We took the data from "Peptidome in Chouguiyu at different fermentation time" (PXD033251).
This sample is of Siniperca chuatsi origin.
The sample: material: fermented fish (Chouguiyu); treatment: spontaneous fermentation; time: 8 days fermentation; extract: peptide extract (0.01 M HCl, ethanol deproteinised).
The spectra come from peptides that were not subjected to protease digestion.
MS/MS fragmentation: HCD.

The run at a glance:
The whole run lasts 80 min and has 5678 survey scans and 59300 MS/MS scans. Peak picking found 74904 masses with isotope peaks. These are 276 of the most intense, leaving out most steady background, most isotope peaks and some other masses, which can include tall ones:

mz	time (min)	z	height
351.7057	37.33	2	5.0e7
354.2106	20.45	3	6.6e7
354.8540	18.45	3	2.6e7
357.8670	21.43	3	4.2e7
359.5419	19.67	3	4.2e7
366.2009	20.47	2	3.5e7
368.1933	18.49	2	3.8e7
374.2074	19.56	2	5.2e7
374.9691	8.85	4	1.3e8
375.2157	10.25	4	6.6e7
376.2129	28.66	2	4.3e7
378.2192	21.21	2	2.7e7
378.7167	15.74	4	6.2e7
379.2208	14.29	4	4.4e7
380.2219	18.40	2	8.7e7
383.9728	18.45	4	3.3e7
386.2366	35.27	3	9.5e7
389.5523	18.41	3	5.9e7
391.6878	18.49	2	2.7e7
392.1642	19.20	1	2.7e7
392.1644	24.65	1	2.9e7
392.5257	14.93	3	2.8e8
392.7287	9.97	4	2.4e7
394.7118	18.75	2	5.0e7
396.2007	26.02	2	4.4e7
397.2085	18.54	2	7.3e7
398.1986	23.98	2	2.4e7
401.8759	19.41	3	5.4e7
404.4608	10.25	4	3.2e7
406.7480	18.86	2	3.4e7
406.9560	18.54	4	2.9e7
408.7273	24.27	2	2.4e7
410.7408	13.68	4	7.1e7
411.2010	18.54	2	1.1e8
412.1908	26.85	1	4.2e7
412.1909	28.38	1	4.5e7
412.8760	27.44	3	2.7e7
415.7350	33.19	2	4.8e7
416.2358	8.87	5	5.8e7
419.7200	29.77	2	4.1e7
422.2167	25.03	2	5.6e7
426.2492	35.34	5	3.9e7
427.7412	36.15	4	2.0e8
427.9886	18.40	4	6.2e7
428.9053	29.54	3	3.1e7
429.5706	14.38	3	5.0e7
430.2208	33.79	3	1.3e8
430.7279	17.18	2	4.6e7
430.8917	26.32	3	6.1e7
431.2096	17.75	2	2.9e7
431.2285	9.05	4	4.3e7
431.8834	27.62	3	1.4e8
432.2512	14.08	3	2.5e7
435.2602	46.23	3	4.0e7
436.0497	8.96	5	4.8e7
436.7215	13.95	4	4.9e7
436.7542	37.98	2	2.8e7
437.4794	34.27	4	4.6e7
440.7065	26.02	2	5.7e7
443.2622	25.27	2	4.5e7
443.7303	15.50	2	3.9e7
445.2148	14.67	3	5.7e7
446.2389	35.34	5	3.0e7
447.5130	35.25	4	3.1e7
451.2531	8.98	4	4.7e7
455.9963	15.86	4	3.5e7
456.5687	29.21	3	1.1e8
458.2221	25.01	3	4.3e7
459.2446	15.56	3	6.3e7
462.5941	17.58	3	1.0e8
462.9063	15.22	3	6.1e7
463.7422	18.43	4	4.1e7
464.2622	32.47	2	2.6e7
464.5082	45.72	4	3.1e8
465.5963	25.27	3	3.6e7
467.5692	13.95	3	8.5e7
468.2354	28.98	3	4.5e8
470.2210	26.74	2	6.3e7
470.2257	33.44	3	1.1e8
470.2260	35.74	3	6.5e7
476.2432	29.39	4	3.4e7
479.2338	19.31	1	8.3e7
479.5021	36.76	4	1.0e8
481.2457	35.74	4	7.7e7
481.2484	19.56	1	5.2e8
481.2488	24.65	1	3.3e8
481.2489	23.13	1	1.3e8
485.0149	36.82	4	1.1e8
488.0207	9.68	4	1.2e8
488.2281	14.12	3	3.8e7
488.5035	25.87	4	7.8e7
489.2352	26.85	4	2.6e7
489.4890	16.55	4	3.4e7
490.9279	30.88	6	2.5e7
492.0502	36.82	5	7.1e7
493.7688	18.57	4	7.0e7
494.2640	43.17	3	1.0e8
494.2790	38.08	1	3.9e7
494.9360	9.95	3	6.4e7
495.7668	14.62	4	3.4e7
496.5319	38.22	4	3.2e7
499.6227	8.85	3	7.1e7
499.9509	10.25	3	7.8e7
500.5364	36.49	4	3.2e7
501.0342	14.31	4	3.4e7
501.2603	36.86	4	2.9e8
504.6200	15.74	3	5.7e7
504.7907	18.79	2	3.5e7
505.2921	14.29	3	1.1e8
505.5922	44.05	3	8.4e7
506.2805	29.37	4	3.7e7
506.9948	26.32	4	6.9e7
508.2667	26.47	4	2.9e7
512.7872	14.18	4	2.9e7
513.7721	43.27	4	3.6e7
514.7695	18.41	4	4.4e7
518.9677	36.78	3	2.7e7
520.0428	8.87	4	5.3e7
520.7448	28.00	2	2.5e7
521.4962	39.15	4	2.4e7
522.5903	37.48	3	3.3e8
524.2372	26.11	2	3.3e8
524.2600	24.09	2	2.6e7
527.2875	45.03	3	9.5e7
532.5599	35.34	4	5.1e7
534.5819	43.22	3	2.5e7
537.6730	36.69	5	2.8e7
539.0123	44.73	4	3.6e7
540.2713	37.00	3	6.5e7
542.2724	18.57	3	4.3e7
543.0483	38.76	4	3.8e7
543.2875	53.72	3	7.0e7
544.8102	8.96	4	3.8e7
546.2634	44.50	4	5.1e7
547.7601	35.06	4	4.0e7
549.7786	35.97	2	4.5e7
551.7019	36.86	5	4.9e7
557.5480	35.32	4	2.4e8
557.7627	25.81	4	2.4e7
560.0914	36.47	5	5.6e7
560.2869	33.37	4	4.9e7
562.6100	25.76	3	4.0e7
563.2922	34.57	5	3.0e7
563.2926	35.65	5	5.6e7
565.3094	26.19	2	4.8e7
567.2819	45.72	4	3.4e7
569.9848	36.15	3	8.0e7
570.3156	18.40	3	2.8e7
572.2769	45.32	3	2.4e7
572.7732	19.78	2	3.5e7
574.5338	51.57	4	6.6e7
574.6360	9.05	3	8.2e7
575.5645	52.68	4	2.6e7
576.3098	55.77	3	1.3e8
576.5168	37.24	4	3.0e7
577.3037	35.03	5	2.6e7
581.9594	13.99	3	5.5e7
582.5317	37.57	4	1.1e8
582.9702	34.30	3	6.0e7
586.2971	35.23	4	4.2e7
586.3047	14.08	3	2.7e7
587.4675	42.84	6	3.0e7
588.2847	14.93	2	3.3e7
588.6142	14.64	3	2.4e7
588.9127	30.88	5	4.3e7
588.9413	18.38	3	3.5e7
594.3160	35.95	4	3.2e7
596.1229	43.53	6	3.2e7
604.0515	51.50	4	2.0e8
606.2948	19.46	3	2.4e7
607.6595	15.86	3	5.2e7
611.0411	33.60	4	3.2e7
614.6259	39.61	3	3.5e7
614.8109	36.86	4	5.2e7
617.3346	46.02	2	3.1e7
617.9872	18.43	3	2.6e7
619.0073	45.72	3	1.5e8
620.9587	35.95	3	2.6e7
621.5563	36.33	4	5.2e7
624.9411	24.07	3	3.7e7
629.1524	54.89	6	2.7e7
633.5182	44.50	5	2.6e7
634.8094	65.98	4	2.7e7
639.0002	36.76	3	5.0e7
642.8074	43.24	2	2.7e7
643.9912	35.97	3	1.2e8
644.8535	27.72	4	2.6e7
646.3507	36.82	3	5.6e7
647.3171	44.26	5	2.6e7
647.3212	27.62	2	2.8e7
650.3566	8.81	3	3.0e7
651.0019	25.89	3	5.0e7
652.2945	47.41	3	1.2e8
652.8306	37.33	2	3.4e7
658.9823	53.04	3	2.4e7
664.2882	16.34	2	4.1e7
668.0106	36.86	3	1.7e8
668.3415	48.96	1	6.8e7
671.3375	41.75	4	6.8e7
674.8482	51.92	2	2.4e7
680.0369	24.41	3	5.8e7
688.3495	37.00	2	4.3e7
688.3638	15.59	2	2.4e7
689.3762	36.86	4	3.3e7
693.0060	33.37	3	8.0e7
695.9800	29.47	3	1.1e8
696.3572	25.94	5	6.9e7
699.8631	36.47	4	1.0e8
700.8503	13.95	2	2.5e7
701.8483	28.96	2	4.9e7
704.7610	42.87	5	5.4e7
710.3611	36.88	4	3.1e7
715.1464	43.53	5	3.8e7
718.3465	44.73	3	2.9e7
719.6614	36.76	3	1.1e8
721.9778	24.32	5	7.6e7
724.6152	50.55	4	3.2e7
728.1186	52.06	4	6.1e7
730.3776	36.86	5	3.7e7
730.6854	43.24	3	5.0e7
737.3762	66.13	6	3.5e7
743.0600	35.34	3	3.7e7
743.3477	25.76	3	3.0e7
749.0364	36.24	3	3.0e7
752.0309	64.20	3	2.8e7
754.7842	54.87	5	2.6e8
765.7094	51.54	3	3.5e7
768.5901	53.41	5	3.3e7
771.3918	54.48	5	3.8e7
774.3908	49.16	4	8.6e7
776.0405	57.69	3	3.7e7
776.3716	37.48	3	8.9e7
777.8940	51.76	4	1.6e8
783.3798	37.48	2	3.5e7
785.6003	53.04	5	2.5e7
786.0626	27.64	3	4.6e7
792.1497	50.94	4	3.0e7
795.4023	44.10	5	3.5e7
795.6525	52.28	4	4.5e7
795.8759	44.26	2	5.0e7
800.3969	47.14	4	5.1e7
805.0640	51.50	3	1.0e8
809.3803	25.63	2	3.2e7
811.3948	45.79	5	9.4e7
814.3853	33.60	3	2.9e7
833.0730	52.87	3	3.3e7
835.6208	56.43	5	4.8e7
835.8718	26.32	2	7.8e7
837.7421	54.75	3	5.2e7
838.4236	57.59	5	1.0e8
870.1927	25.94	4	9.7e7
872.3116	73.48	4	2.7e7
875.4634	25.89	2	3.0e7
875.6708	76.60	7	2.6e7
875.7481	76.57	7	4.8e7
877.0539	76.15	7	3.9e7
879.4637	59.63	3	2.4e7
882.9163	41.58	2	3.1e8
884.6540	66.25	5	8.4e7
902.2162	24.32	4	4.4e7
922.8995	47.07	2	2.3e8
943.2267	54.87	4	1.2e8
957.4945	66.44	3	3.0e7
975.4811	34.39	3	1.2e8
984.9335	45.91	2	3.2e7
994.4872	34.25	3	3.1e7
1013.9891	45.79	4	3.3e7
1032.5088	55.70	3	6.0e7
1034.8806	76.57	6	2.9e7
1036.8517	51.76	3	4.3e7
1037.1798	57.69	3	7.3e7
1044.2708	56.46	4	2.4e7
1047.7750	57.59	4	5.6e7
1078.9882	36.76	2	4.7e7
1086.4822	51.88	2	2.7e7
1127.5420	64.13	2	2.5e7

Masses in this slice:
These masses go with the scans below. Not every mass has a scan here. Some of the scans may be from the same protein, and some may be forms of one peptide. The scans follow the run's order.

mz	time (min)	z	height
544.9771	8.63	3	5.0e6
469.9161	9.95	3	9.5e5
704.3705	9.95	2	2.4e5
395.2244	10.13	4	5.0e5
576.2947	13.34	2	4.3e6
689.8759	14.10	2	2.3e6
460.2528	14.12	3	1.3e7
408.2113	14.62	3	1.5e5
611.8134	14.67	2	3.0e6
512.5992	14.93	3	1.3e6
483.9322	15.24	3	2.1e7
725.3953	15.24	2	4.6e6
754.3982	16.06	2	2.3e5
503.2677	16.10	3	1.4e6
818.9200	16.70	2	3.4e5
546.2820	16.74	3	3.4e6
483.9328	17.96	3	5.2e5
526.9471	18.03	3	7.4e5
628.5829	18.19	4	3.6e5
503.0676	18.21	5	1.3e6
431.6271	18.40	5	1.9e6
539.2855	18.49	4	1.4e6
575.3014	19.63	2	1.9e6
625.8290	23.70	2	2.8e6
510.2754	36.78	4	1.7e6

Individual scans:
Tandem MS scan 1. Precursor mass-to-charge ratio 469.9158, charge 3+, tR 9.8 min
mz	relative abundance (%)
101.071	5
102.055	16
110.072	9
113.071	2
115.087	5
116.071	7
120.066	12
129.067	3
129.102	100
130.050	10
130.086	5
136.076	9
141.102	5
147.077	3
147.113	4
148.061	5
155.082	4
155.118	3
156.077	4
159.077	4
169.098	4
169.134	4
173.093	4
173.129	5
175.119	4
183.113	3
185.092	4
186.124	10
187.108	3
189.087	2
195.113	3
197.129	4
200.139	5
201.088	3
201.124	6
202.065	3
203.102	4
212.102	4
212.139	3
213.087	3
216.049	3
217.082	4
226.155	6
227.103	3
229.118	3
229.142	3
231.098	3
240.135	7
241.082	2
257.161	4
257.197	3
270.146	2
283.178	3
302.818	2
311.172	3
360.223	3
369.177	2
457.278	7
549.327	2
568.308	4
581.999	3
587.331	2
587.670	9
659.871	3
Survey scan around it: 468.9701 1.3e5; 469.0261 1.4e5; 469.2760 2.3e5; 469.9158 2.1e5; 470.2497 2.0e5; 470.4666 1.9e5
Marked peaks:
m/z 120.066: y1 +T
m/z 186.124: b2 +GK
m/z 257.161: b3 +A
m/z 457.278: b5 +TV
m/z 229.142: b5^2
m/z 102.055: y1-H2O
m/z 201.124: y2-H2O
m/z 169.098: b2-NH3
m/z 240.135: b3-NH3
m/z 568.308: b6-H2O
Rank 1: GKATVETDTGKTVT 0.90

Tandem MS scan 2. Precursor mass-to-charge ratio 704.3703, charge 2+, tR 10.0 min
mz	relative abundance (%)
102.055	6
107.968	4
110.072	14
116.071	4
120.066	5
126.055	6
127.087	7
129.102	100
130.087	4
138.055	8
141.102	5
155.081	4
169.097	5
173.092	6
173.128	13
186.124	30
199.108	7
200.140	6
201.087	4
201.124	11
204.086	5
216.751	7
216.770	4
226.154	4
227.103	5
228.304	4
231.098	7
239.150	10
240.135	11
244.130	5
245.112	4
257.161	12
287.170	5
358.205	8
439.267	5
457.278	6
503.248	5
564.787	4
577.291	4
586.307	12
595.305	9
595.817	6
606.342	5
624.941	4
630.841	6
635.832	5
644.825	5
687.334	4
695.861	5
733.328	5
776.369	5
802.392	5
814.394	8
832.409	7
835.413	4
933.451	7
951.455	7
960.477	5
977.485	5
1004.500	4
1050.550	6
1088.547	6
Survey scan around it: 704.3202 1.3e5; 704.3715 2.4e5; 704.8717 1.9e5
Same neutral mass as scan 1, at another charge and at about the same time. Shared peaks include that scan's b2, b3, b5 and y1.
Marked peaks:
m/z 120.066: y1 +T
m/z 606.342: y6
m/z 951.455: y9 +ETD
m/z 1050.550: y10 +V
m/z 186.124: b2 +GK
m/z 257.161: b3 +A
m/z 358.205: b4 +T
m/z 457.278: b5 +V
m/z 802.392: b8 +ETD
m/z 960.477: b10 +TG
m/z 1088.547: b11 +K
m/z 595.305: b12^2 +T
m/z 102.055: y1-H2O
m/z 201.124: y2-H2O
m/z 933.451: y9-H2O
m/z 169.097: b2-NH3
m/z 239.150: b3-H2O
m/z 240.135: b3-NH3
m/z 439.267: b5-H2O
m/z 586.307: b12-H2O^2
m/z 635.832: b13-H2O^2
m/z 695.861: precursor-NH3^2
m/z 287.170: internal TGK
Rank 1: GKATVETDTGKTVT 0.99

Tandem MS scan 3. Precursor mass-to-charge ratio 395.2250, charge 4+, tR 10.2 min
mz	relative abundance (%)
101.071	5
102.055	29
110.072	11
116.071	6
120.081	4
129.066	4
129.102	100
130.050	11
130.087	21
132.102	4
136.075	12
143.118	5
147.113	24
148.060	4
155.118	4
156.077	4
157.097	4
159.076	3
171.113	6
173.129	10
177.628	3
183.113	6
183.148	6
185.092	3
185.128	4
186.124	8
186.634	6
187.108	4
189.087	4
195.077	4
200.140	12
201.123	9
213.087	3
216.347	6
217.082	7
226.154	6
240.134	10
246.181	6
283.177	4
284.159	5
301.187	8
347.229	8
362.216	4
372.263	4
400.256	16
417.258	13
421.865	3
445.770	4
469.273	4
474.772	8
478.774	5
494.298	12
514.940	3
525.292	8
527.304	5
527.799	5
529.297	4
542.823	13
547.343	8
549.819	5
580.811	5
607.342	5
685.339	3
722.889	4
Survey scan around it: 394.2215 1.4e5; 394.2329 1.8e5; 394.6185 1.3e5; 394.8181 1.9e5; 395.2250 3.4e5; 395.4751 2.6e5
Marked peaks:
m/z 147.113: y1 +K
m/z 246.181: y2 +V
m/z 347.229: y3 +T
m/z 547.343: y5 +TV
m/z 417.258: y8^2 +TGK
m/z 474.772: y9^2 +D
m/z 525.292: y10^2 +T
m/z 200.140: b2 +KA
m/z 301.187: b3 +T
m/z 400.256: b4 +V
m/z 529.297: b5 +E
m/z 129.102: y1-H2O
m/z 130.087: y1-NH3
m/z 580.811: y11-H2O^2
m/z 183.113: b2-NH3
m/z 283.177: b3-H2O
m/z 284.159: b3-NH3
m/z 372.263: a4
m/z 102.055: Imm-E
Rank 1: KATVETDTGKTVTVK 0.99

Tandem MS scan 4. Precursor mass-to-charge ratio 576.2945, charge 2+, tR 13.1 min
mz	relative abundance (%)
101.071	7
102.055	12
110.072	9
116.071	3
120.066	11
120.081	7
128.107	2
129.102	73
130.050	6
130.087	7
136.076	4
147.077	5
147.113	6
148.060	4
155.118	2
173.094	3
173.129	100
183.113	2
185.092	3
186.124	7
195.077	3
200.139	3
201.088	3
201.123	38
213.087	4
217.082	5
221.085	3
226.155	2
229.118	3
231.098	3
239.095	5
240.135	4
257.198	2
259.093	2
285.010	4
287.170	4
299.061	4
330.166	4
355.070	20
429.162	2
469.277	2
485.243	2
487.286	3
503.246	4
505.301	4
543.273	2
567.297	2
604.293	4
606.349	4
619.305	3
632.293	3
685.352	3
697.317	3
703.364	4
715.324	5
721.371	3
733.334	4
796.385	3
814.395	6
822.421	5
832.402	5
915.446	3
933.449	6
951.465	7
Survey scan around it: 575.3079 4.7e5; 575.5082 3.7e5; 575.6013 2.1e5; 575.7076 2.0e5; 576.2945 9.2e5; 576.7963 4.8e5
Compared with scan 2, this peptide measures about 256.15 Da lighter. The peaks in common include scan 2's y1, y6 and y9. Moved by the same mass: scan 2's b5 to 201.123 (b2 here), b11 to 832.402 (b8 here).
Marked peaks:
m/z 120.066: y1 +T
m/z 505.301: y5
m/z 606.349: y6 +T
m/z 721.371: y7 +D
m/z 822.421: y8 +T
m/z 951.465: y9 +E
m/z 201.123: b2 +TV
m/z 330.166: b3 +E
m/z 832.402: b8
m/z 933.449: b9 +T
m/z 102.055: y1-H2O
m/z 487.286: y5-H2O
m/z 703.364: y7-H2O
m/z 183.113: b2-H2O
m/z 814.395: b8-H2O
m/z 915.446: b9-H2O
m/z 173.129: a2
m/z 567.297: precursor-H2O^2
m/z 186.124: internal GK
m/z 213.087: internal ET-H2O
m/z 217.082: internal TD
m/z 229.118: internal VE
m/z 231.098: internal ET
m/z 287.170: internal TGK
Rank 1: TVETDTGKTVT 0.99

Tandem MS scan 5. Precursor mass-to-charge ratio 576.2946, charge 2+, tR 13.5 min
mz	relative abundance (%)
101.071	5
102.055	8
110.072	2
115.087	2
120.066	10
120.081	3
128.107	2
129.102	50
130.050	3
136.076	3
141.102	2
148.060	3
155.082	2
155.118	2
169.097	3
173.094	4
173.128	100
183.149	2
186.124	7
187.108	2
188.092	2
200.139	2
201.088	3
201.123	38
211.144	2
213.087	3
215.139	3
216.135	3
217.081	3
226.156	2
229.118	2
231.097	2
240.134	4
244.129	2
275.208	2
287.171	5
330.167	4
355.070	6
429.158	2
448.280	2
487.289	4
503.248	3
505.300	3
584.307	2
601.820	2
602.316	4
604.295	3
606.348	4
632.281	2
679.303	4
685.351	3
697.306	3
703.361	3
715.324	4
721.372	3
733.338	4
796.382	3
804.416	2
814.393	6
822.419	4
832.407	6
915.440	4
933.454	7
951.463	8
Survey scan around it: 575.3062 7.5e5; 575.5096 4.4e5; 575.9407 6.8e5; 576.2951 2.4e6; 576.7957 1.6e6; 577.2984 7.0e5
Same precursor as scan 4 and at about the same time. Recurring here: scan 4's b8, b9, y1, y5, y6, y7, y8 and y9.
Marked peaks:
m/z 120.066: y1 +T
m/z 448.280: y4 +KTV
m/z 505.300: y5 +G
m/z 606.348: y6 +T
m/z 721.372: y7 +D
m/z 822.419: y8 +T
m/z 951.463: y9 +E
m/z 201.123: b2 +TV
m/z 330.167: b3 +E
m/z 832.407: b8
m/z 933.454: b9 +T
m/z 102.055: y1-H2O
m/z 487.289: y5-H2O
m/z 703.361: y7-H2O
m/z 804.416: y8-H2O
m/z 814.393: b8-H2O
m/z 915.440: b9-H2O
m/z 173.128: a2
m/z 186.124: internal GK
m/z 213.087: internal ET-H2O
m/z 217.081: internal TD
m/z 229.118: internal VE
m/z 231.097: internal ET
m/z 287.171: internal TGK
Rank 1: TVETDTGKTVT 0.99

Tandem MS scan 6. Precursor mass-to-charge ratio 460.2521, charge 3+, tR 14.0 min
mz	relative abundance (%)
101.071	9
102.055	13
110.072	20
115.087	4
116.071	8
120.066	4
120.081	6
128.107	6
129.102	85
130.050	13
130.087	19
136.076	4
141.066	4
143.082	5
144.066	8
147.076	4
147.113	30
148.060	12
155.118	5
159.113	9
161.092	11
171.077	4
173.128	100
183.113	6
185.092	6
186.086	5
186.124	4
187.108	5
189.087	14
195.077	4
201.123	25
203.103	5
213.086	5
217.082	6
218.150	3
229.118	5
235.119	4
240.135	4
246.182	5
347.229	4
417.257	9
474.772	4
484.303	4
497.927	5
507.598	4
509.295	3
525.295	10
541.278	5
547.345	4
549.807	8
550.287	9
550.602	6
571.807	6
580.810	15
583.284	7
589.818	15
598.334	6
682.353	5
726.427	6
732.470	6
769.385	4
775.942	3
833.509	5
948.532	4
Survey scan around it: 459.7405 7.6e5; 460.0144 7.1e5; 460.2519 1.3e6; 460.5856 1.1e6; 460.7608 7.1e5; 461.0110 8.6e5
Relative to scan 3, this peptide measures about 199.14 Da lighter. The peaks in common include that scan's y1, y2, y3, y5, y8^2, y9^2 and y10^2. Moved by the same mass: that scan's b4 to 201.123 (b2 here).
Marked peaks:
m/z 147.113: y1 +K
m/z 246.182: y2 +V
m/z 347.229: y3 +T
m/z 547.345: y5 +TV
m/z 833.509: y8 +TGK
m/z 417.257: y8^2
m/z 948.532: y9 +D
m/z 474.772: y9^2
m/z 525.295: y10^2 +T
m/z 589.818: y11^2 +E
m/z 201.123: b2 +TV
m/z 129.102: y1-H2O
m/z 130.087: y1-NH3
m/z 580.810: y11-H2O^2
m/z 183.113: b2-H2O
m/z 173.128: a2
m/z 186.124: internal GK
m/z 189.087: internal TD-CO
m/z 217.082: internal TD
m/z 229.118: internal VE
m/z 102.055: Imm-E
Rank 1: TVETDTGKTVTVK 0.99

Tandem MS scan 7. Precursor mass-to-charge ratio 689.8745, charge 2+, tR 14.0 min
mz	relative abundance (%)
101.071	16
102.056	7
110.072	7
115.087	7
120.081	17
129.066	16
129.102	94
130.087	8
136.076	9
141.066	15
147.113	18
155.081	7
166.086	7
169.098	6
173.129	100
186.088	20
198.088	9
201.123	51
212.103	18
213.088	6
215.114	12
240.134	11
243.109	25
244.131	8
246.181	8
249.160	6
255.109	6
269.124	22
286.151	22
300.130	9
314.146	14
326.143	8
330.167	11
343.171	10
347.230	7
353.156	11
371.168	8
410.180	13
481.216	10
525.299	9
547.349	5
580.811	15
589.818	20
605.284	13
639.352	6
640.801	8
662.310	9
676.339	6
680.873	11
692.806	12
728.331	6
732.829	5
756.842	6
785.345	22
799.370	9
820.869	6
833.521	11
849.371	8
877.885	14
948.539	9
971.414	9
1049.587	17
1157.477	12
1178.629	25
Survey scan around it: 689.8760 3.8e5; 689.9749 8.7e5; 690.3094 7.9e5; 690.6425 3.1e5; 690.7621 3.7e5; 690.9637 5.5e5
The same neutral mass as scan 6, at another charge and at about the same time. Shared peaks include that scan's b2, y1, y2, y3, y5, y9, y10^2 and y11^2.
Marked peaks:
m/z 147.113: y1 +K
m/z 246.181: y2 +V
m/z 347.230: y3 +T
m/z 547.349: y5 +TV
m/z 948.539: y9
m/z 1049.587: y10 +T
m/z 525.299: y10^2
m/z 1178.629: y11 +E
m/z 589.818: y11^2
m/z 639.352: y12^2 +V
m/z 201.123: b2 +TV
m/z 330.167: b3 +E
m/z 129.102: y1-H2O
m/z 130.087: y1-NH3
m/z 580.811: y11-H2O^2
m/z 173.129: a2
m/z 680.873: precursor-H2O^2
m/z 102.056: Imm-E
Rank 1: TVETDTGKTVTVK 0.99

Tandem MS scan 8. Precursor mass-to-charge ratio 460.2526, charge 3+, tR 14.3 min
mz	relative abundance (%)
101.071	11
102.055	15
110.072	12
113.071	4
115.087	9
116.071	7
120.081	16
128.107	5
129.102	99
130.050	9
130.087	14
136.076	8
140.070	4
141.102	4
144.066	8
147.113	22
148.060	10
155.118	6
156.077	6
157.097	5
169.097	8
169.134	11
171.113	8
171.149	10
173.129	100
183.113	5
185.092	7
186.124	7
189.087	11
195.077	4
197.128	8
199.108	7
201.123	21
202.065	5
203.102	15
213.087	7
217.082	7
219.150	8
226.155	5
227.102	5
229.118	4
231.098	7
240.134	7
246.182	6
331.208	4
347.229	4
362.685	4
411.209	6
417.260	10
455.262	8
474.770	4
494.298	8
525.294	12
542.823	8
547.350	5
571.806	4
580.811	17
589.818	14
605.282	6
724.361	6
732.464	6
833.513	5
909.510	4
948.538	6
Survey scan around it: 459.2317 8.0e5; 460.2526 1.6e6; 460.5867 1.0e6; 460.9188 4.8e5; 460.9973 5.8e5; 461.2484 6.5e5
Same precursor as scan 6 and at about the same time. The peaks in common include that scan's y3, y5, y8, y8^2, y9, y9^2, y10^2 and y11^2.
Marked peaks:
m/z 147.113: y1 +K
m/z 246.182: y2 +V
m/z 347.229: y3 +T
m/z 547.350: y5 +TV
m/z 732.464: y7 +GK
m/z 833.513: y8 +T
m/z 417.260: y8^2
m/z 948.538: y9 +D
m/z 474.770: y9^2
m/z 525.294: y10^2 +T
m/z 589.818: y11^2 +E
m/z 201.123: b2 +TV
m/z 129.102: y1-H2O
m/z 130.087: y1-NH3
m/z 580.811: y11-H2O^2
m/z 183.113: b2-H2O
m/z 173.129: a2
m/z 102.055: Imm-E
Rank 1: TVETDTGKTVTVK 0.99

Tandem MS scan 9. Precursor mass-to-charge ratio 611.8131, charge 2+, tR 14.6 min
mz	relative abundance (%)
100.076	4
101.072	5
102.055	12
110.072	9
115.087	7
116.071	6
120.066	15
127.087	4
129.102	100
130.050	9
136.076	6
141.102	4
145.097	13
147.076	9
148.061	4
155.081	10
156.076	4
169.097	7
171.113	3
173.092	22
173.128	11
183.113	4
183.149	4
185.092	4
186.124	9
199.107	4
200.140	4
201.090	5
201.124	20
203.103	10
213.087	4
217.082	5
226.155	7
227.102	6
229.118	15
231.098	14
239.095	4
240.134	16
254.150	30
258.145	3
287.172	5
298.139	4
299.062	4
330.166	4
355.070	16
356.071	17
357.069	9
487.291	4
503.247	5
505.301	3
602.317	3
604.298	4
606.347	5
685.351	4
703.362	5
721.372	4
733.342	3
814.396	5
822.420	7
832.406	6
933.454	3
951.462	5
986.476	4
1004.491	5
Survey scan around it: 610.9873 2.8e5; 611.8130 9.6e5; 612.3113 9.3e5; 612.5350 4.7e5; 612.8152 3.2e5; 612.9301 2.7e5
Relative to scan 5, the neutral mass is about 71.04 Da heavier. The peaks in common include that scan's y1, y5, y6, y7, y8 and y9. Moved by the same mass: that scan's b9 to 1004.491 (b10 here).
Marked peaks:
m/z 120.066: y1 +T
m/z 505.301: y5
m/z 606.347: y6 +T
m/z 721.372: y7 +D
m/z 822.420: y8 +T
m/z 951.462: y9 +E
m/z 173.092: b2 +AT
m/z 1004.491: b10
m/z 102.055: y1-H2O
m/z 201.124: y2-H2O
m/z 487.291: y5-H2O
m/z 703.362: y7-H2O
m/z 933.454: y9-H2O
m/z 155.081: b2-H2O
m/z 254.150: b3-H2O
m/z 986.476: b10-H2O
m/z 145.097: a2
m/z 287.172: internal TGK
m/z 330.166: internal TVE
Rank 1: ATVETDTGKTVT 0.99

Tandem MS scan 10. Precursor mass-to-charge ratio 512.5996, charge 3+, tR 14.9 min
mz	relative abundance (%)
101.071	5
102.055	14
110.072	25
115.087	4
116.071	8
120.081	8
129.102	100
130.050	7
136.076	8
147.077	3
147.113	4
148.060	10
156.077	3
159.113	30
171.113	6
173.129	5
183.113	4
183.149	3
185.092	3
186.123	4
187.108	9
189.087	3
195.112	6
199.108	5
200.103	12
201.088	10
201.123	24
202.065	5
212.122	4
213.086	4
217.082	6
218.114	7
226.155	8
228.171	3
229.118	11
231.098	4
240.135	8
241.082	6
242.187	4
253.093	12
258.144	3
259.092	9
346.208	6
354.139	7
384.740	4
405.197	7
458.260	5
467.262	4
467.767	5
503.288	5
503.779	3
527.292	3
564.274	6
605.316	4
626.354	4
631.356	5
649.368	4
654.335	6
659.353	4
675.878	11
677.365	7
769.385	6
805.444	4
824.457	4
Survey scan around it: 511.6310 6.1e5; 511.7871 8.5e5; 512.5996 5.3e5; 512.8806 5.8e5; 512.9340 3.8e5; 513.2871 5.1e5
Marked peaks:
m/z 148.060: y1 +E
m/z 405.197: y3 +KE
m/z 605.316: y5 +TV
m/z 467.262: y8^2 +KTV
m/z 654.335: y12^2
m/z 229.118: b2 +VE
m/z 130.050: y1-H2O
m/z 259.092: y2-H2O
m/z 458.260: y8-H2O^2
m/z 201.123: a2
m/z 102.055: Imm-E
Rank 1: VETDTGKTVTVKEE 0.90

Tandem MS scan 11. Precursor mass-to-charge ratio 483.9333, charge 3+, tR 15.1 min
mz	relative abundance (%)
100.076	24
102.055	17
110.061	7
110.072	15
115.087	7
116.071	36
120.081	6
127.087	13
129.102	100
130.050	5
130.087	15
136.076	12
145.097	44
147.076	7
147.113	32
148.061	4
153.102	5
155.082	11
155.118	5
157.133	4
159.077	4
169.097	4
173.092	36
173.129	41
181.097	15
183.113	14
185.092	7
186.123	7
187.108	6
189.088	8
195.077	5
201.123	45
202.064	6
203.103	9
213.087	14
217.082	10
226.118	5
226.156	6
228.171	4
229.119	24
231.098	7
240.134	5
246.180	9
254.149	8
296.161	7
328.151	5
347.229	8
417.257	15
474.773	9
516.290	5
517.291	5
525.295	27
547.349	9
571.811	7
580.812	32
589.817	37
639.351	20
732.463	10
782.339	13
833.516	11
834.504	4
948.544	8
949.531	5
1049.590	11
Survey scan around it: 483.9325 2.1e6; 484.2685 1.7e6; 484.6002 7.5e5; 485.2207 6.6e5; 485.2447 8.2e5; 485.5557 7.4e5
Relative to scan 8, the neutral mass is about 71.04 Da heavier. Shared peaks include that scan's y5, y7, y8, y8^2, y9, y9^2, y10^2 and y11^2.
Marked peaks:
m/z 147.113: y1 +K
m/z 246.180: y2 +V
m/z 347.229: y3 +T
m/z 547.349: y5 +TV
m/z 732.463: y7 +GK
m/z 833.516: y8 +T
m/z 417.257: y8^2
m/z 948.544: y9 +D
m/z 474.773: y9^2
m/z 1049.590: y10 +T
m/z 525.295: y10^2
m/z 589.817: y11^2 +E
m/z 639.351: y12^2 +V
m/z 173.092: b2 +AT
m/z 129.102: y1-H2O
m/z 130.087: y1-NH3
m/z 228.171: y2-H2O
m/z 516.290: y10-H2O^2
m/z 580.812: y11-H2O^2
m/z 155.082: b2-H2O
m/z 254.149: b3-H2O
m/z 145.097: a2
m/z 102.055: Imm-E
Rank 1: ATVETDTGKTVTVK 0.99

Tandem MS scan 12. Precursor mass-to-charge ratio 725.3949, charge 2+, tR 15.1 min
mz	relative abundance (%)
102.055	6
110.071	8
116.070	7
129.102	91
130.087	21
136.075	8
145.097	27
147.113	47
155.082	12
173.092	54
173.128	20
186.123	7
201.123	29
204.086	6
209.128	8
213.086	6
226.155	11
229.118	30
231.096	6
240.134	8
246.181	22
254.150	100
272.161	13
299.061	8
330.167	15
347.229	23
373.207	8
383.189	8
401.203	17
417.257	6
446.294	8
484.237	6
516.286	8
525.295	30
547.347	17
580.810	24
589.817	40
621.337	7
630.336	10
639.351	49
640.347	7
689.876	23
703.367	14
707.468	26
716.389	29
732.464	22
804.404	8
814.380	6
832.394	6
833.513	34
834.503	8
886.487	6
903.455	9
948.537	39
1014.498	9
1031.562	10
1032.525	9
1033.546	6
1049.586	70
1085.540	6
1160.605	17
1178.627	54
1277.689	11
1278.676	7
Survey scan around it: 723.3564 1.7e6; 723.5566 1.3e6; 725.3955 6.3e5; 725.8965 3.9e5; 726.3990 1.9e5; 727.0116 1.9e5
Same neutral mass as scan 11, in a different charge state and at about the same time. Shared peaks include that scan's y7, y8, y8^2, y9, y10, y10^2, y11^2 and y12^2.
Marked peaks:
m/z 147.113: y1 +K
m/z 246.181: y2 +V
m/z 347.229: y3 +T
m/z 446.294: y4 +V
m/z 547.347: y5 +T
m/z 732.464: y7 +GK
m/z 833.513: y8 +T
m/z 417.257: y8^2
m/z 948.537: y9 +D
m/z 1049.586: y10 +T
m/z 525.295: y10^2
m/z 1178.627: y11 +E
m/z 589.817: y11^2
m/z 1277.689: y12 +V
m/z 639.351: y12^2
m/z 689.876: y13^2 +T
m/z 173.092: b2 +AT
m/z 272.161: b3 +V
m/z 401.203: b4 +E
m/z 129.102: y1-H2O
m/z 130.087: y1-NH3
m/z 516.286: y10-H2O^2
m/z 580.810: y11-H2O^2
m/z 155.082: b2-H2O
m/z 254.150: b3-H2O
m/z 383.189: b4-H2O
m/z 484.237: b5-H2O
m/z 1085.540: b11-H2O
m/z 145.097: a2
m/z 373.207: a4
m/z 716.389: precursor-H2O^2
m/z 173.128: internal TV-CO
m/z 186.123: internal GK
m/z 201.123: internal TV
m/z 213.086: internal ET-H2O
m/z 229.118: internal VE
m/z 231.096: internal ET
m/z 330.167: internal TVE
m/z 102.055: Imm-E
Rank 1: ATVETDTGKTVTVK 0.99

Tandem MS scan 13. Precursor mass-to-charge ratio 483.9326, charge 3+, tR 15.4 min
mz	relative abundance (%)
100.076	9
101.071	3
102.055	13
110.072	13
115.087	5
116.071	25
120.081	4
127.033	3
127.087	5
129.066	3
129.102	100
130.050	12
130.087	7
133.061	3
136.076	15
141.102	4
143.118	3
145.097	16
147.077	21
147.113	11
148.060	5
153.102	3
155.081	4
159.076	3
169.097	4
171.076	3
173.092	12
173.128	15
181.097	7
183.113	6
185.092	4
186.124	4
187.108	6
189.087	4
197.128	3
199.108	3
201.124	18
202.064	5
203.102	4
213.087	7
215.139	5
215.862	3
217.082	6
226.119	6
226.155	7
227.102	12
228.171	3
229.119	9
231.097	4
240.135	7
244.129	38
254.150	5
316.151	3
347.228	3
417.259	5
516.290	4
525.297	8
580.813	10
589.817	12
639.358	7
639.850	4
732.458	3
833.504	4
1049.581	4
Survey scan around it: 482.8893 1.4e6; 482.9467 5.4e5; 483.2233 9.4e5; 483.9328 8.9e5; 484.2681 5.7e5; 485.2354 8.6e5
The same neutral mass as scan 12, in a different charge state and at about the same time. The peaks in common include that scan's y3, y7, y8, y8^2, y10, y10^2, y11^2 and y12^2.
Marked peaks:
m/z 147.113: y1 +K
m/z 347.228: y3 +TV
m/z 732.458: y7
m/z 833.504: y8 +T
m/z 417.259: y8^2
m/z 1049.581: y10 +TD
m/z 525.297: y10^2
m/z 589.817: y11^2 +E
m/z 639.358: y12^2 +V
m/z 173.092: b2 +AT
m/z 129.102: y1-H2O
m/z 130.087: y1-NH3
m/z 228.171: y2-H2O
m/z 215.139: y4-NH3^2
m/z 516.290: y10-H2O^2
m/z 580.813: y11-H2O^2
m/z 155.081: b2-H2O
m/z 254.150: b3-H2O
m/z 145.097: a2
m/z 102.055: Imm-E
Rank 1: ATVETDTGKTVTVK 0.99

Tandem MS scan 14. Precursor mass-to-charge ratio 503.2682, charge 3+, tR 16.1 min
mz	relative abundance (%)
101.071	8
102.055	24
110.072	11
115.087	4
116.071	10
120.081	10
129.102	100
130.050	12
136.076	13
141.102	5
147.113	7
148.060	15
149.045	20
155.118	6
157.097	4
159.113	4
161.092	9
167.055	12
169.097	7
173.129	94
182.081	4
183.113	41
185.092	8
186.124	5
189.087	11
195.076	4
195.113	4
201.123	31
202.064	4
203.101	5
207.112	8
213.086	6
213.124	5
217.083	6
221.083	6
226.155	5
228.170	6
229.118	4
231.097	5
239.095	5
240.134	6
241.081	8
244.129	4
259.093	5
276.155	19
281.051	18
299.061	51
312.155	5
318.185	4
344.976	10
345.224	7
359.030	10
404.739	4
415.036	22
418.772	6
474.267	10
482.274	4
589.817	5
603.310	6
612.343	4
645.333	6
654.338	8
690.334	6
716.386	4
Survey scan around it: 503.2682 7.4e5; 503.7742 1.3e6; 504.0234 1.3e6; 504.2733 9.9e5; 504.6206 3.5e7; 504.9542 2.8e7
Against scan 8, this peptide measures about 129.05 Da heavier. The peaks in common include scan 8's b2. Shifted by that mass, divided by the ion's charge: scan 8's y1 to 276.155 (y2 here), y10^2 to 589.817 (y11^2 here), y11^2 to 654.338 (y12^2 here).
Marked peaks:
m/z 148.060: y1 +E
m/z 276.155: y2 +K
m/z 589.817: y11^2
m/z 654.338: y12^2 +E
m/z 201.123: b2 +TV
m/z 130.050: y1-H2O
m/z 645.333: y12-H2O^2
m/z 183.113: b2-H2O
m/z 312.155: b3-H2O
m/z 173.129: a2
m/z 102.055: Imm-E
Rank 1: TVETDTGKTVTVKE 0.90

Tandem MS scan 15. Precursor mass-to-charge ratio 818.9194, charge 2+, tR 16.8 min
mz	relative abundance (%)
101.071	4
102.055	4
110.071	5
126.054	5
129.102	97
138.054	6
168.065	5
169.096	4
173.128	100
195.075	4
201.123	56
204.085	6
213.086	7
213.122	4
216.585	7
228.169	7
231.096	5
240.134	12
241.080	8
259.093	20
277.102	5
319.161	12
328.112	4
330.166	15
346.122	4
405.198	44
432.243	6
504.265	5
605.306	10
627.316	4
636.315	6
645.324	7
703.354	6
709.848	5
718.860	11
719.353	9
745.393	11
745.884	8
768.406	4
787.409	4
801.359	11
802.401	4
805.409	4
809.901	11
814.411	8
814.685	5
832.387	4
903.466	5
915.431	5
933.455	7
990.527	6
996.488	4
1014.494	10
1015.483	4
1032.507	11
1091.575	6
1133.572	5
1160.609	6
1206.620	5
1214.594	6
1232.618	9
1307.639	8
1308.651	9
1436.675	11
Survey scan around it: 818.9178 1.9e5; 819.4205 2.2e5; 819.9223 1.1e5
Compared with scan 10, this peptide measures about 101.05 Da heavier. Recurring here: scan 10's y3 and y5. Shifted by that mass: that scan's b2 to 330.166 (b3 here).
Marked peaks:
m/z 277.102: y2 +EE
m/z 405.198: y3 +K
m/z 504.265: y4 +V
m/z 605.306: y5 +T
m/z 990.527: y9
m/z 1091.575: y10 +T
m/z 1206.620: y11 +D
m/z 718.860: y13^2 +ET
m/z 768.406: y14^2 +V
m/z 201.123: b2 +TV
m/z 330.166: b3 +E
m/z 933.455: b9
m/z 1032.507: b10 +V
m/z 1133.572: b11 +T
m/z 1232.618: b12 +V
m/z 745.393: b14^2 +KE
m/z 259.093: y2-H2O
m/z 787.409: y7-H2O
m/z 645.324: y12-H2O^2
m/z 709.848: y13-H2O^2
m/z 915.431: b9-H2O
m/z 1014.494: b10-H2O
m/z 1015.483: b10-NH3
m/z 173.128: a2
m/z 809.901: precursor-H2O^2
m/z 213.086: internal ET-H2O
m/z 228.169: internal VK
m/z 231.096: internal ET
m/z 328.112: internal ETD-H2O
m/z 346.122: internal ETD
m/z 102.055: Imm-E
Rank 1: TVETDTGKTVTVKEE 0.99

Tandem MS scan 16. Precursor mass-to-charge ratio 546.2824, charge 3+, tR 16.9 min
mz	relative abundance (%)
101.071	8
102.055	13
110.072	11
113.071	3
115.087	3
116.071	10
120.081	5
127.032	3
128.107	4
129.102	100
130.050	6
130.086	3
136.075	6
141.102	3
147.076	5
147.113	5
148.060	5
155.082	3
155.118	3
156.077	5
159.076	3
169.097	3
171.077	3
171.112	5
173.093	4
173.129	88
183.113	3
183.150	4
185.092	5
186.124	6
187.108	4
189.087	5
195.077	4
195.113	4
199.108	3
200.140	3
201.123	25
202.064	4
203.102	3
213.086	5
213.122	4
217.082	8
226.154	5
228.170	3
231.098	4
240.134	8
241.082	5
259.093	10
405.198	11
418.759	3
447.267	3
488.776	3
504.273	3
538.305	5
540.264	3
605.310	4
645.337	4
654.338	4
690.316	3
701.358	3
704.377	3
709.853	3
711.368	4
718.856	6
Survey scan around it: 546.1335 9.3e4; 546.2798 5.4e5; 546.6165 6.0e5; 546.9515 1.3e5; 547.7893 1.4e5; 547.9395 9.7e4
The same neutral mass as scan 15, in a different charge state and at about the same time. Recurring here: that scan's b2, y3, y5 and y13^2.
Marked peaks:
m/z 148.060: y1 +E
m/z 405.198: y3 +KE
m/z 203.102: y3^2
m/z 605.310: y5 +TV
m/z 704.377: y6 +V
m/z 654.338: y12^2
m/z 718.856: y13^2 +E
m/z 201.123: b2 +TV
m/z 130.050: y1-H2O
m/z 259.093: y2-H2O
m/z 645.337: y12-H2O^2
m/z 709.853: y13-H2O^2
m/z 183.113: b2-H2O
m/z 173.129: a2
m/z 102.055: Imm-E
Rank 1: TVETDTGKTVTVKEE 0.99

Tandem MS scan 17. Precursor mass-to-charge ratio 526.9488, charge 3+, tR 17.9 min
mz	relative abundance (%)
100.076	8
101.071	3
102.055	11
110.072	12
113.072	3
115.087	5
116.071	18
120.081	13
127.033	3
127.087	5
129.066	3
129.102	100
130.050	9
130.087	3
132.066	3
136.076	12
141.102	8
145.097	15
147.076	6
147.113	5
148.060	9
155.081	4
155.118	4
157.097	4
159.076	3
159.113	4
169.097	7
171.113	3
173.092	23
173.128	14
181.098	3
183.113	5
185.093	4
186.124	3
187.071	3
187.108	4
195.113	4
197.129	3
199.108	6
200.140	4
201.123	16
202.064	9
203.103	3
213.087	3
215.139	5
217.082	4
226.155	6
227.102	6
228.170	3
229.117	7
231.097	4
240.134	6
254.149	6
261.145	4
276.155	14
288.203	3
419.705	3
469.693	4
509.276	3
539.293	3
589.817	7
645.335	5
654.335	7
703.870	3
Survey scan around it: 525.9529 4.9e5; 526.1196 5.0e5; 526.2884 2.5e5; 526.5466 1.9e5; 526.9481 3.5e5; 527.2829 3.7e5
Compared with scan 14, this peptide measures about 71.04 Da heavier. Recurring here: that scan's y1, y2, y11^2 and y12^2.
Marked peaks:
m/z 148.060: y1 +E
m/z 276.155: y2 +K
m/z 539.293: y10^2
m/z 589.817: y11^2 +T
m/z 654.335: y12^2 +E
m/z 703.870: y13^2 +V
m/z 173.092: b2 +AT
m/z 130.050: y1-H2O
m/z 645.335: y12-H2O^2
m/z 155.081: b2-H2O
m/z 254.149: b3-H2O
m/z 145.097: a2
m/z 102.055: Imm-E
Rank 1: ATVETDTGKTVTVKE 0.90

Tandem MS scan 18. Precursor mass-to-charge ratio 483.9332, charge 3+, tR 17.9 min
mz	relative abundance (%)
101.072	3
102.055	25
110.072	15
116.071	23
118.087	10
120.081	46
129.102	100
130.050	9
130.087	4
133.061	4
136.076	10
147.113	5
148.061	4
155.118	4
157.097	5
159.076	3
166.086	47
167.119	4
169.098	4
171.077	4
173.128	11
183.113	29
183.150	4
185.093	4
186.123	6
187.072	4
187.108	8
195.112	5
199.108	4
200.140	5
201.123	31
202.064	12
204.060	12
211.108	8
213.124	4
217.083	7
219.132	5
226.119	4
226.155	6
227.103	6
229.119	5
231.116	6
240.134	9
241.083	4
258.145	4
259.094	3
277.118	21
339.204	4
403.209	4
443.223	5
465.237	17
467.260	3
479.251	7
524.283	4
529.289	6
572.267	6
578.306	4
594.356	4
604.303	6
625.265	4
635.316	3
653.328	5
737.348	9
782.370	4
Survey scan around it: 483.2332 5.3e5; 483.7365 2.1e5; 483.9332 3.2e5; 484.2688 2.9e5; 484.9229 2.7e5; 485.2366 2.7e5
Compared with scan 3, the neutral mass is about 128.09 Da lighter. Recurring here: scan 3's b2 and b5. Shifted by that mass: scan 3's y2 to 118.087 (y1 here), y3 to 219.132 (y2 here).
Marked peaks:
m/z 118.087: y1 +V
m/z 219.132: y2 +T
m/z 200.140: b2 +KA
m/z 529.289: b5 +TVE
m/z 201.123: y2-H2O
m/z 183.113: b2-NH3
m/z 443.223: b9-H2O^2
m/z 102.055: Imm-E
Rank 1: KATVETDTGKTVTV 0.90

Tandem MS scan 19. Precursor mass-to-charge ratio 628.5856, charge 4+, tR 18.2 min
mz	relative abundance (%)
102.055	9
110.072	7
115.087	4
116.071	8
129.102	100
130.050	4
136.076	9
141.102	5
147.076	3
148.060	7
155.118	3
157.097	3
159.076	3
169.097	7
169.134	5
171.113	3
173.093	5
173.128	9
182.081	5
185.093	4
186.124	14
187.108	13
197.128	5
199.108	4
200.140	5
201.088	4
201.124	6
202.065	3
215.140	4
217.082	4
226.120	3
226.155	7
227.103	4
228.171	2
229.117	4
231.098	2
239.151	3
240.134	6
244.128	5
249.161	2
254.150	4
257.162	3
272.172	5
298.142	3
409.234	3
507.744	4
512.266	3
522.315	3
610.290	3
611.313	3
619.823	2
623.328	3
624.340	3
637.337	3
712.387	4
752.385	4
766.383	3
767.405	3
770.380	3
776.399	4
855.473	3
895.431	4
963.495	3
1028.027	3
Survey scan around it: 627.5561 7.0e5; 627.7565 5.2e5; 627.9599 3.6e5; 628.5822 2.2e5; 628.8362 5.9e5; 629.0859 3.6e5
Marked peaks:
m/z 272.172: y2 +PR
m/z 409.234: y3 +H
m/z 522.315: y4 +I
m/z 637.337: y5 +D
m/z 766.383: y6 +E
m/z 895.431: y7 +E
m/z 512.266: y8^2 +K
m/z 712.387: y12^2
m/z 855.473: y15^2 +TGK
m/z 963.495: y17^2 +TD
m/z 1028.027: y18^2 +E
m/z 752.385: y20^3 +TV
m/z 186.124: b2 +GK
m/z 257.162: b3 +A
m/z 169.097: b2-NH3
m/z 239.151: b3-H2O
m/z 240.134: b3-NH3
m/z 102.055: Imm-E
m/z 110.072: Imm-H
Rank 1: GKATVETDTGKTVTVKEEDIHPR 0.99

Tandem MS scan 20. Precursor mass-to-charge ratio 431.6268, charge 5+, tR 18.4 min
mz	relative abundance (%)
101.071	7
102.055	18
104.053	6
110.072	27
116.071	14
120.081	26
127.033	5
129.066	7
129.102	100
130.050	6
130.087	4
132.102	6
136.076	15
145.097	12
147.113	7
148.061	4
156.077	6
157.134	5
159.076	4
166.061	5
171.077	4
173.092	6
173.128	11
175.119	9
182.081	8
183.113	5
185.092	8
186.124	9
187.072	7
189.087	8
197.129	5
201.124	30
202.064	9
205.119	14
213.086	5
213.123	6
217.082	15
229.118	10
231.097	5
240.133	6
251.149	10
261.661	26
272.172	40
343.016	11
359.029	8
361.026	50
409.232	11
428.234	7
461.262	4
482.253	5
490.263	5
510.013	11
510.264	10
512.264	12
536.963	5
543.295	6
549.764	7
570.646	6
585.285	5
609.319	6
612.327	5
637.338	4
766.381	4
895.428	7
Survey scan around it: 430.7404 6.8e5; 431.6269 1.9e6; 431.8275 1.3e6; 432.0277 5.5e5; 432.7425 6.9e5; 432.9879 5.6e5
Relative to scan 19, the neutral mass is about 357.22 Da lighter. Recurring here: scan 19's y2, y3, y5, y6, y7 and y8^2.
Marked peaks:
m/z 175.119: y1 +R
m/z 272.172: y2 +P
m/z 409.232: y3 +H
m/z 205.119: y3^2
m/z 261.661: y4^2 +I
m/z 637.338: y5 +D
m/z 766.381: y6 +E
m/z 895.428: y7 +E
m/z 512.264: y8^2 +K
m/z 612.327: y10^2 +TV
m/z 536.963: y14^3
m/z 570.646: y15^3 +T
m/z 229.118: b2 +VE
m/z 201.124: a2
m/z 102.055: Imm-E
m/z 110.072: Imm-H
Rank 1: VETDTGKTVTVKEEDIHPR 0.99

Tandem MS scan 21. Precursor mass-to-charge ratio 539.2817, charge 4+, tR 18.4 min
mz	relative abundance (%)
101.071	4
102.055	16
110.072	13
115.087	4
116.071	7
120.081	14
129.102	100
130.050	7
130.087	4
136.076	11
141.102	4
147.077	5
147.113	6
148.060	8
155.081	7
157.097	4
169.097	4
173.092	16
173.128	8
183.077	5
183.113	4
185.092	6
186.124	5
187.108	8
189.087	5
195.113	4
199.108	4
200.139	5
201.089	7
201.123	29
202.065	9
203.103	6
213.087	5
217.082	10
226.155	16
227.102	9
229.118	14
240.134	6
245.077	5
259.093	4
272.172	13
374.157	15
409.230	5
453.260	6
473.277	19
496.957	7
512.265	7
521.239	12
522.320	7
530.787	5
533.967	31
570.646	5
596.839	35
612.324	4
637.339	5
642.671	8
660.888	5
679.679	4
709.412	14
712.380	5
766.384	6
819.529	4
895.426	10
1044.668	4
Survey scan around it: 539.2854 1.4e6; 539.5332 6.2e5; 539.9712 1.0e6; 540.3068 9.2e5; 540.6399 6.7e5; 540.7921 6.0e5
The same neutral mass as scan 20, at another charge and at about the same time. The peaks in common include scan 20's y2, y3, y5, y6, y7, y8^2, y10^2 and y15^3.
Marked peaks:
m/z 272.172: y2 +PR
m/z 409.230: y3 +H
m/z 522.320: y4 +I
m/z 637.339: y5 +D
m/z 766.384: y6 +E
m/z 895.426: y7 +E
m/z 512.265: y8^2 +K
m/z 612.324: y10^2 +TV
m/z 712.380: y12^2 +TV
m/z 570.646: y15^3 +TGK
m/z 642.671: y17^3 +TD
m/z 229.118: b2 +VE
m/z 201.123: a2
m/z 102.055: Imm-E
m/z 110.072: Imm-H
Rank 1: VETDTGKTVTVKEEDIHPR 0.99

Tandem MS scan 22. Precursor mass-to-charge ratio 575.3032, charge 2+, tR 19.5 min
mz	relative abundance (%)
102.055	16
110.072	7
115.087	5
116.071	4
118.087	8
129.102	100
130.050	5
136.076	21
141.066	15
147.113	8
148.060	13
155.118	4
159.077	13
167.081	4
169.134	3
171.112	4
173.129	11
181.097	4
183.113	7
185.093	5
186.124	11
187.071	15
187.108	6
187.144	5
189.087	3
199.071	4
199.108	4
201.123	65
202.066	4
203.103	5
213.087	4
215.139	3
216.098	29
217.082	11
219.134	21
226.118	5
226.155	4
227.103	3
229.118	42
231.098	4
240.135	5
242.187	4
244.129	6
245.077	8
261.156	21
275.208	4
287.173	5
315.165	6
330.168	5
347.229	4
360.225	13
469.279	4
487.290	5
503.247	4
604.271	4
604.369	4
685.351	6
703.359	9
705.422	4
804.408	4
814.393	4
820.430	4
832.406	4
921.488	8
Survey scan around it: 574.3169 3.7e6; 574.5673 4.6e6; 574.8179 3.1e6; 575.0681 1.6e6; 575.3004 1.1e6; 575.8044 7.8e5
Marked peaks:
m/z 118.087: y1 +V
m/z 219.134: y2 +T
m/z 604.369: y6
m/z 705.422: y7 +T
m/z 820.430: y8 +D
m/z 921.488: y9 +T
m/z 229.118: b2 +VE
m/z 330.168: b3 +T
m/z 832.406: b8
m/z 814.393: b8-H2O
m/z 201.123: a2
m/z 804.408: a8
m/z 287.173: internal TGK
m/z 102.055: Imm-E
Rank 1: VETDTGKTVTV 0.98

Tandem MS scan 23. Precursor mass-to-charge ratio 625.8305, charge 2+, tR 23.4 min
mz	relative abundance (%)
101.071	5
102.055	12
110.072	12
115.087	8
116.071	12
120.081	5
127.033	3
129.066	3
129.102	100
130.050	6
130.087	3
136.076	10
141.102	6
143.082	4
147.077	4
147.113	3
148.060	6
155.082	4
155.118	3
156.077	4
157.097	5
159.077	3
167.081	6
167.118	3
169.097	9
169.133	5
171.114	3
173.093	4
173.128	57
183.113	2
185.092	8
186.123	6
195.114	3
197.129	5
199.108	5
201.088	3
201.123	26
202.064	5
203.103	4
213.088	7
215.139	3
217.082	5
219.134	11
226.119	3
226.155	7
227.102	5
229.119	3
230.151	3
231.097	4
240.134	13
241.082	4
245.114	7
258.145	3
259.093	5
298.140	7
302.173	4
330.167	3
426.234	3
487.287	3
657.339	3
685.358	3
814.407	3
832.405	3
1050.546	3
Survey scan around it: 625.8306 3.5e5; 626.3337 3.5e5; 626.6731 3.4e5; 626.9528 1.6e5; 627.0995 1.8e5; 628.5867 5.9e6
Marked peaks:
m/z 219.134: y2 +TV
m/z 201.123: b2 +TV
m/z 330.167: b3 +E
m/z 832.405: b8
m/z 183.113: b2-H2O
m/z 173.128: a2
m/z 302.173: a3
m/z 102.055: Imm-E
Rank 1: TVETDTGKTVTV 0.35

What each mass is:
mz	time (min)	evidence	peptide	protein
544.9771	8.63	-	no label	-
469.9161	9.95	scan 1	GKATVETDTGKTVT	Fast skeletal muscle myosin heavy chain isoform 3 (G0YU50)
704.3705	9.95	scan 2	GKATVETDTGKTVT	Fast skeletal muscle myosin heavy chain isoform 3 (G0YU50)
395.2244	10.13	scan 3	KATVETDTGKTVTVK	Fast skeletal muscle myosin heavy chain isoform 3 (G0YU50)
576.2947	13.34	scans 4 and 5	TVETDTGKTVT	Fast skeletal muscle myosin heavy chain isoform 3 (G0YU50)
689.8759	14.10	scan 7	TVETDTGKTVTVK	Fast skeletal muscle myosin heavy chain isoform 3 (G0YU50)
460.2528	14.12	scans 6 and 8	TVETDTGKTVTVK	Fast skeletal muscle myosin heavy chain isoform 3 (G0YU50)
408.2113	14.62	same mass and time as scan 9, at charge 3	ATVETDTGKTVT	Fast skeletal muscle myosin heavy chain isoform 3 (G0YU50)
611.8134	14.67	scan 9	ATVETDTGKTVT	Fast skeletal muscle myosin heavy chain isoform 3 (G0YU50)
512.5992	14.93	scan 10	VETDTGKTVTVKEE	Fast skeletal muscle myosin heavy chain isoform 3 (G0YU50)
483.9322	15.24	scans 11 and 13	ATVETDTGKTVTVK	Fast skeletal muscle myosin heavy chain isoform 3 (G0YU50)
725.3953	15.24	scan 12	ATVETDTGKTVTVK	Fast skeletal muscle myosin heavy chain isoform 3 (G0YU50)
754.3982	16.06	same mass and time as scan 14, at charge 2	TVETDTGKTVTVKE	Fast skeletal muscle myosin heavy chain isoform 3 (G0YU50)
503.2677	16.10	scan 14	TVETDTGKTVTVKE	Fast skeletal muscle myosin heavy chain isoform 3 (G0YU50)
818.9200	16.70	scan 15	TVETDTGKTVTVKEE	Fast skeletal muscle myosin heavy chain isoform 3 (G0YU50)
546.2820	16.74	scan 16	TVETDTGKTVTVKEE	Fast skeletal muscle myosin heavy chain isoform 3 (G0YU50)
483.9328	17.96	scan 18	KATVETDTGKTVTV	Fast skeletal muscle myosin heavy chain isoform 3 (G0YU50)
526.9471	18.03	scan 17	ATVETDTGKTVTVKE	Fast skeletal muscle myosin heavy chain isoform 3 (G0YU50)
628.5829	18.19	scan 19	GKATVETDTGKTVTVKEEDIHPR	Fast skeletal muscle myosin heavy chain isoform 3 (G0YU50)
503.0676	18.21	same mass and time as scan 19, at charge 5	GKATVETDTGKTVTVKEEDIHPR	Fast skeletal muscle myosin heavy chain isoform 3 (G0YU50)
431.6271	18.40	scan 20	VETDTGKTVTVKEEDIHPR	Fast skeletal muscle myosin heavy chain isoform 3 (G0YU50)
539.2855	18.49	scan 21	VETDTGKTVTVKEEDIHPR	Fast skeletal muscle myosin heavy chain isoform 3 (G0YU50)
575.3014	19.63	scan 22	VETDTGKTVTV	Fast skeletal muscle myosin heavy chain isoform 3 (G0YU50)
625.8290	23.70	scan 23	TVETDTGKTVTV (only a guess)	Fast skeletal muscle myosin heavy chain isoform 3 (G0YU50), if the peptide is right
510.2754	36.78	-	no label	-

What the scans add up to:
- Scans 1, 2, 3, 4, 5, 6, 7, 8, 9, 10, 11, 12, 13, 14, 15, 16, 17, 18, 19, 20, 21 and 22: 14 peptides of Fast skeletal muscle myosin heavy chain isoform 3 (G0YU50, Siniperca chuatsi). These scans cover residues 58-80 of its 1937 residues. Scan 23 may belong here too.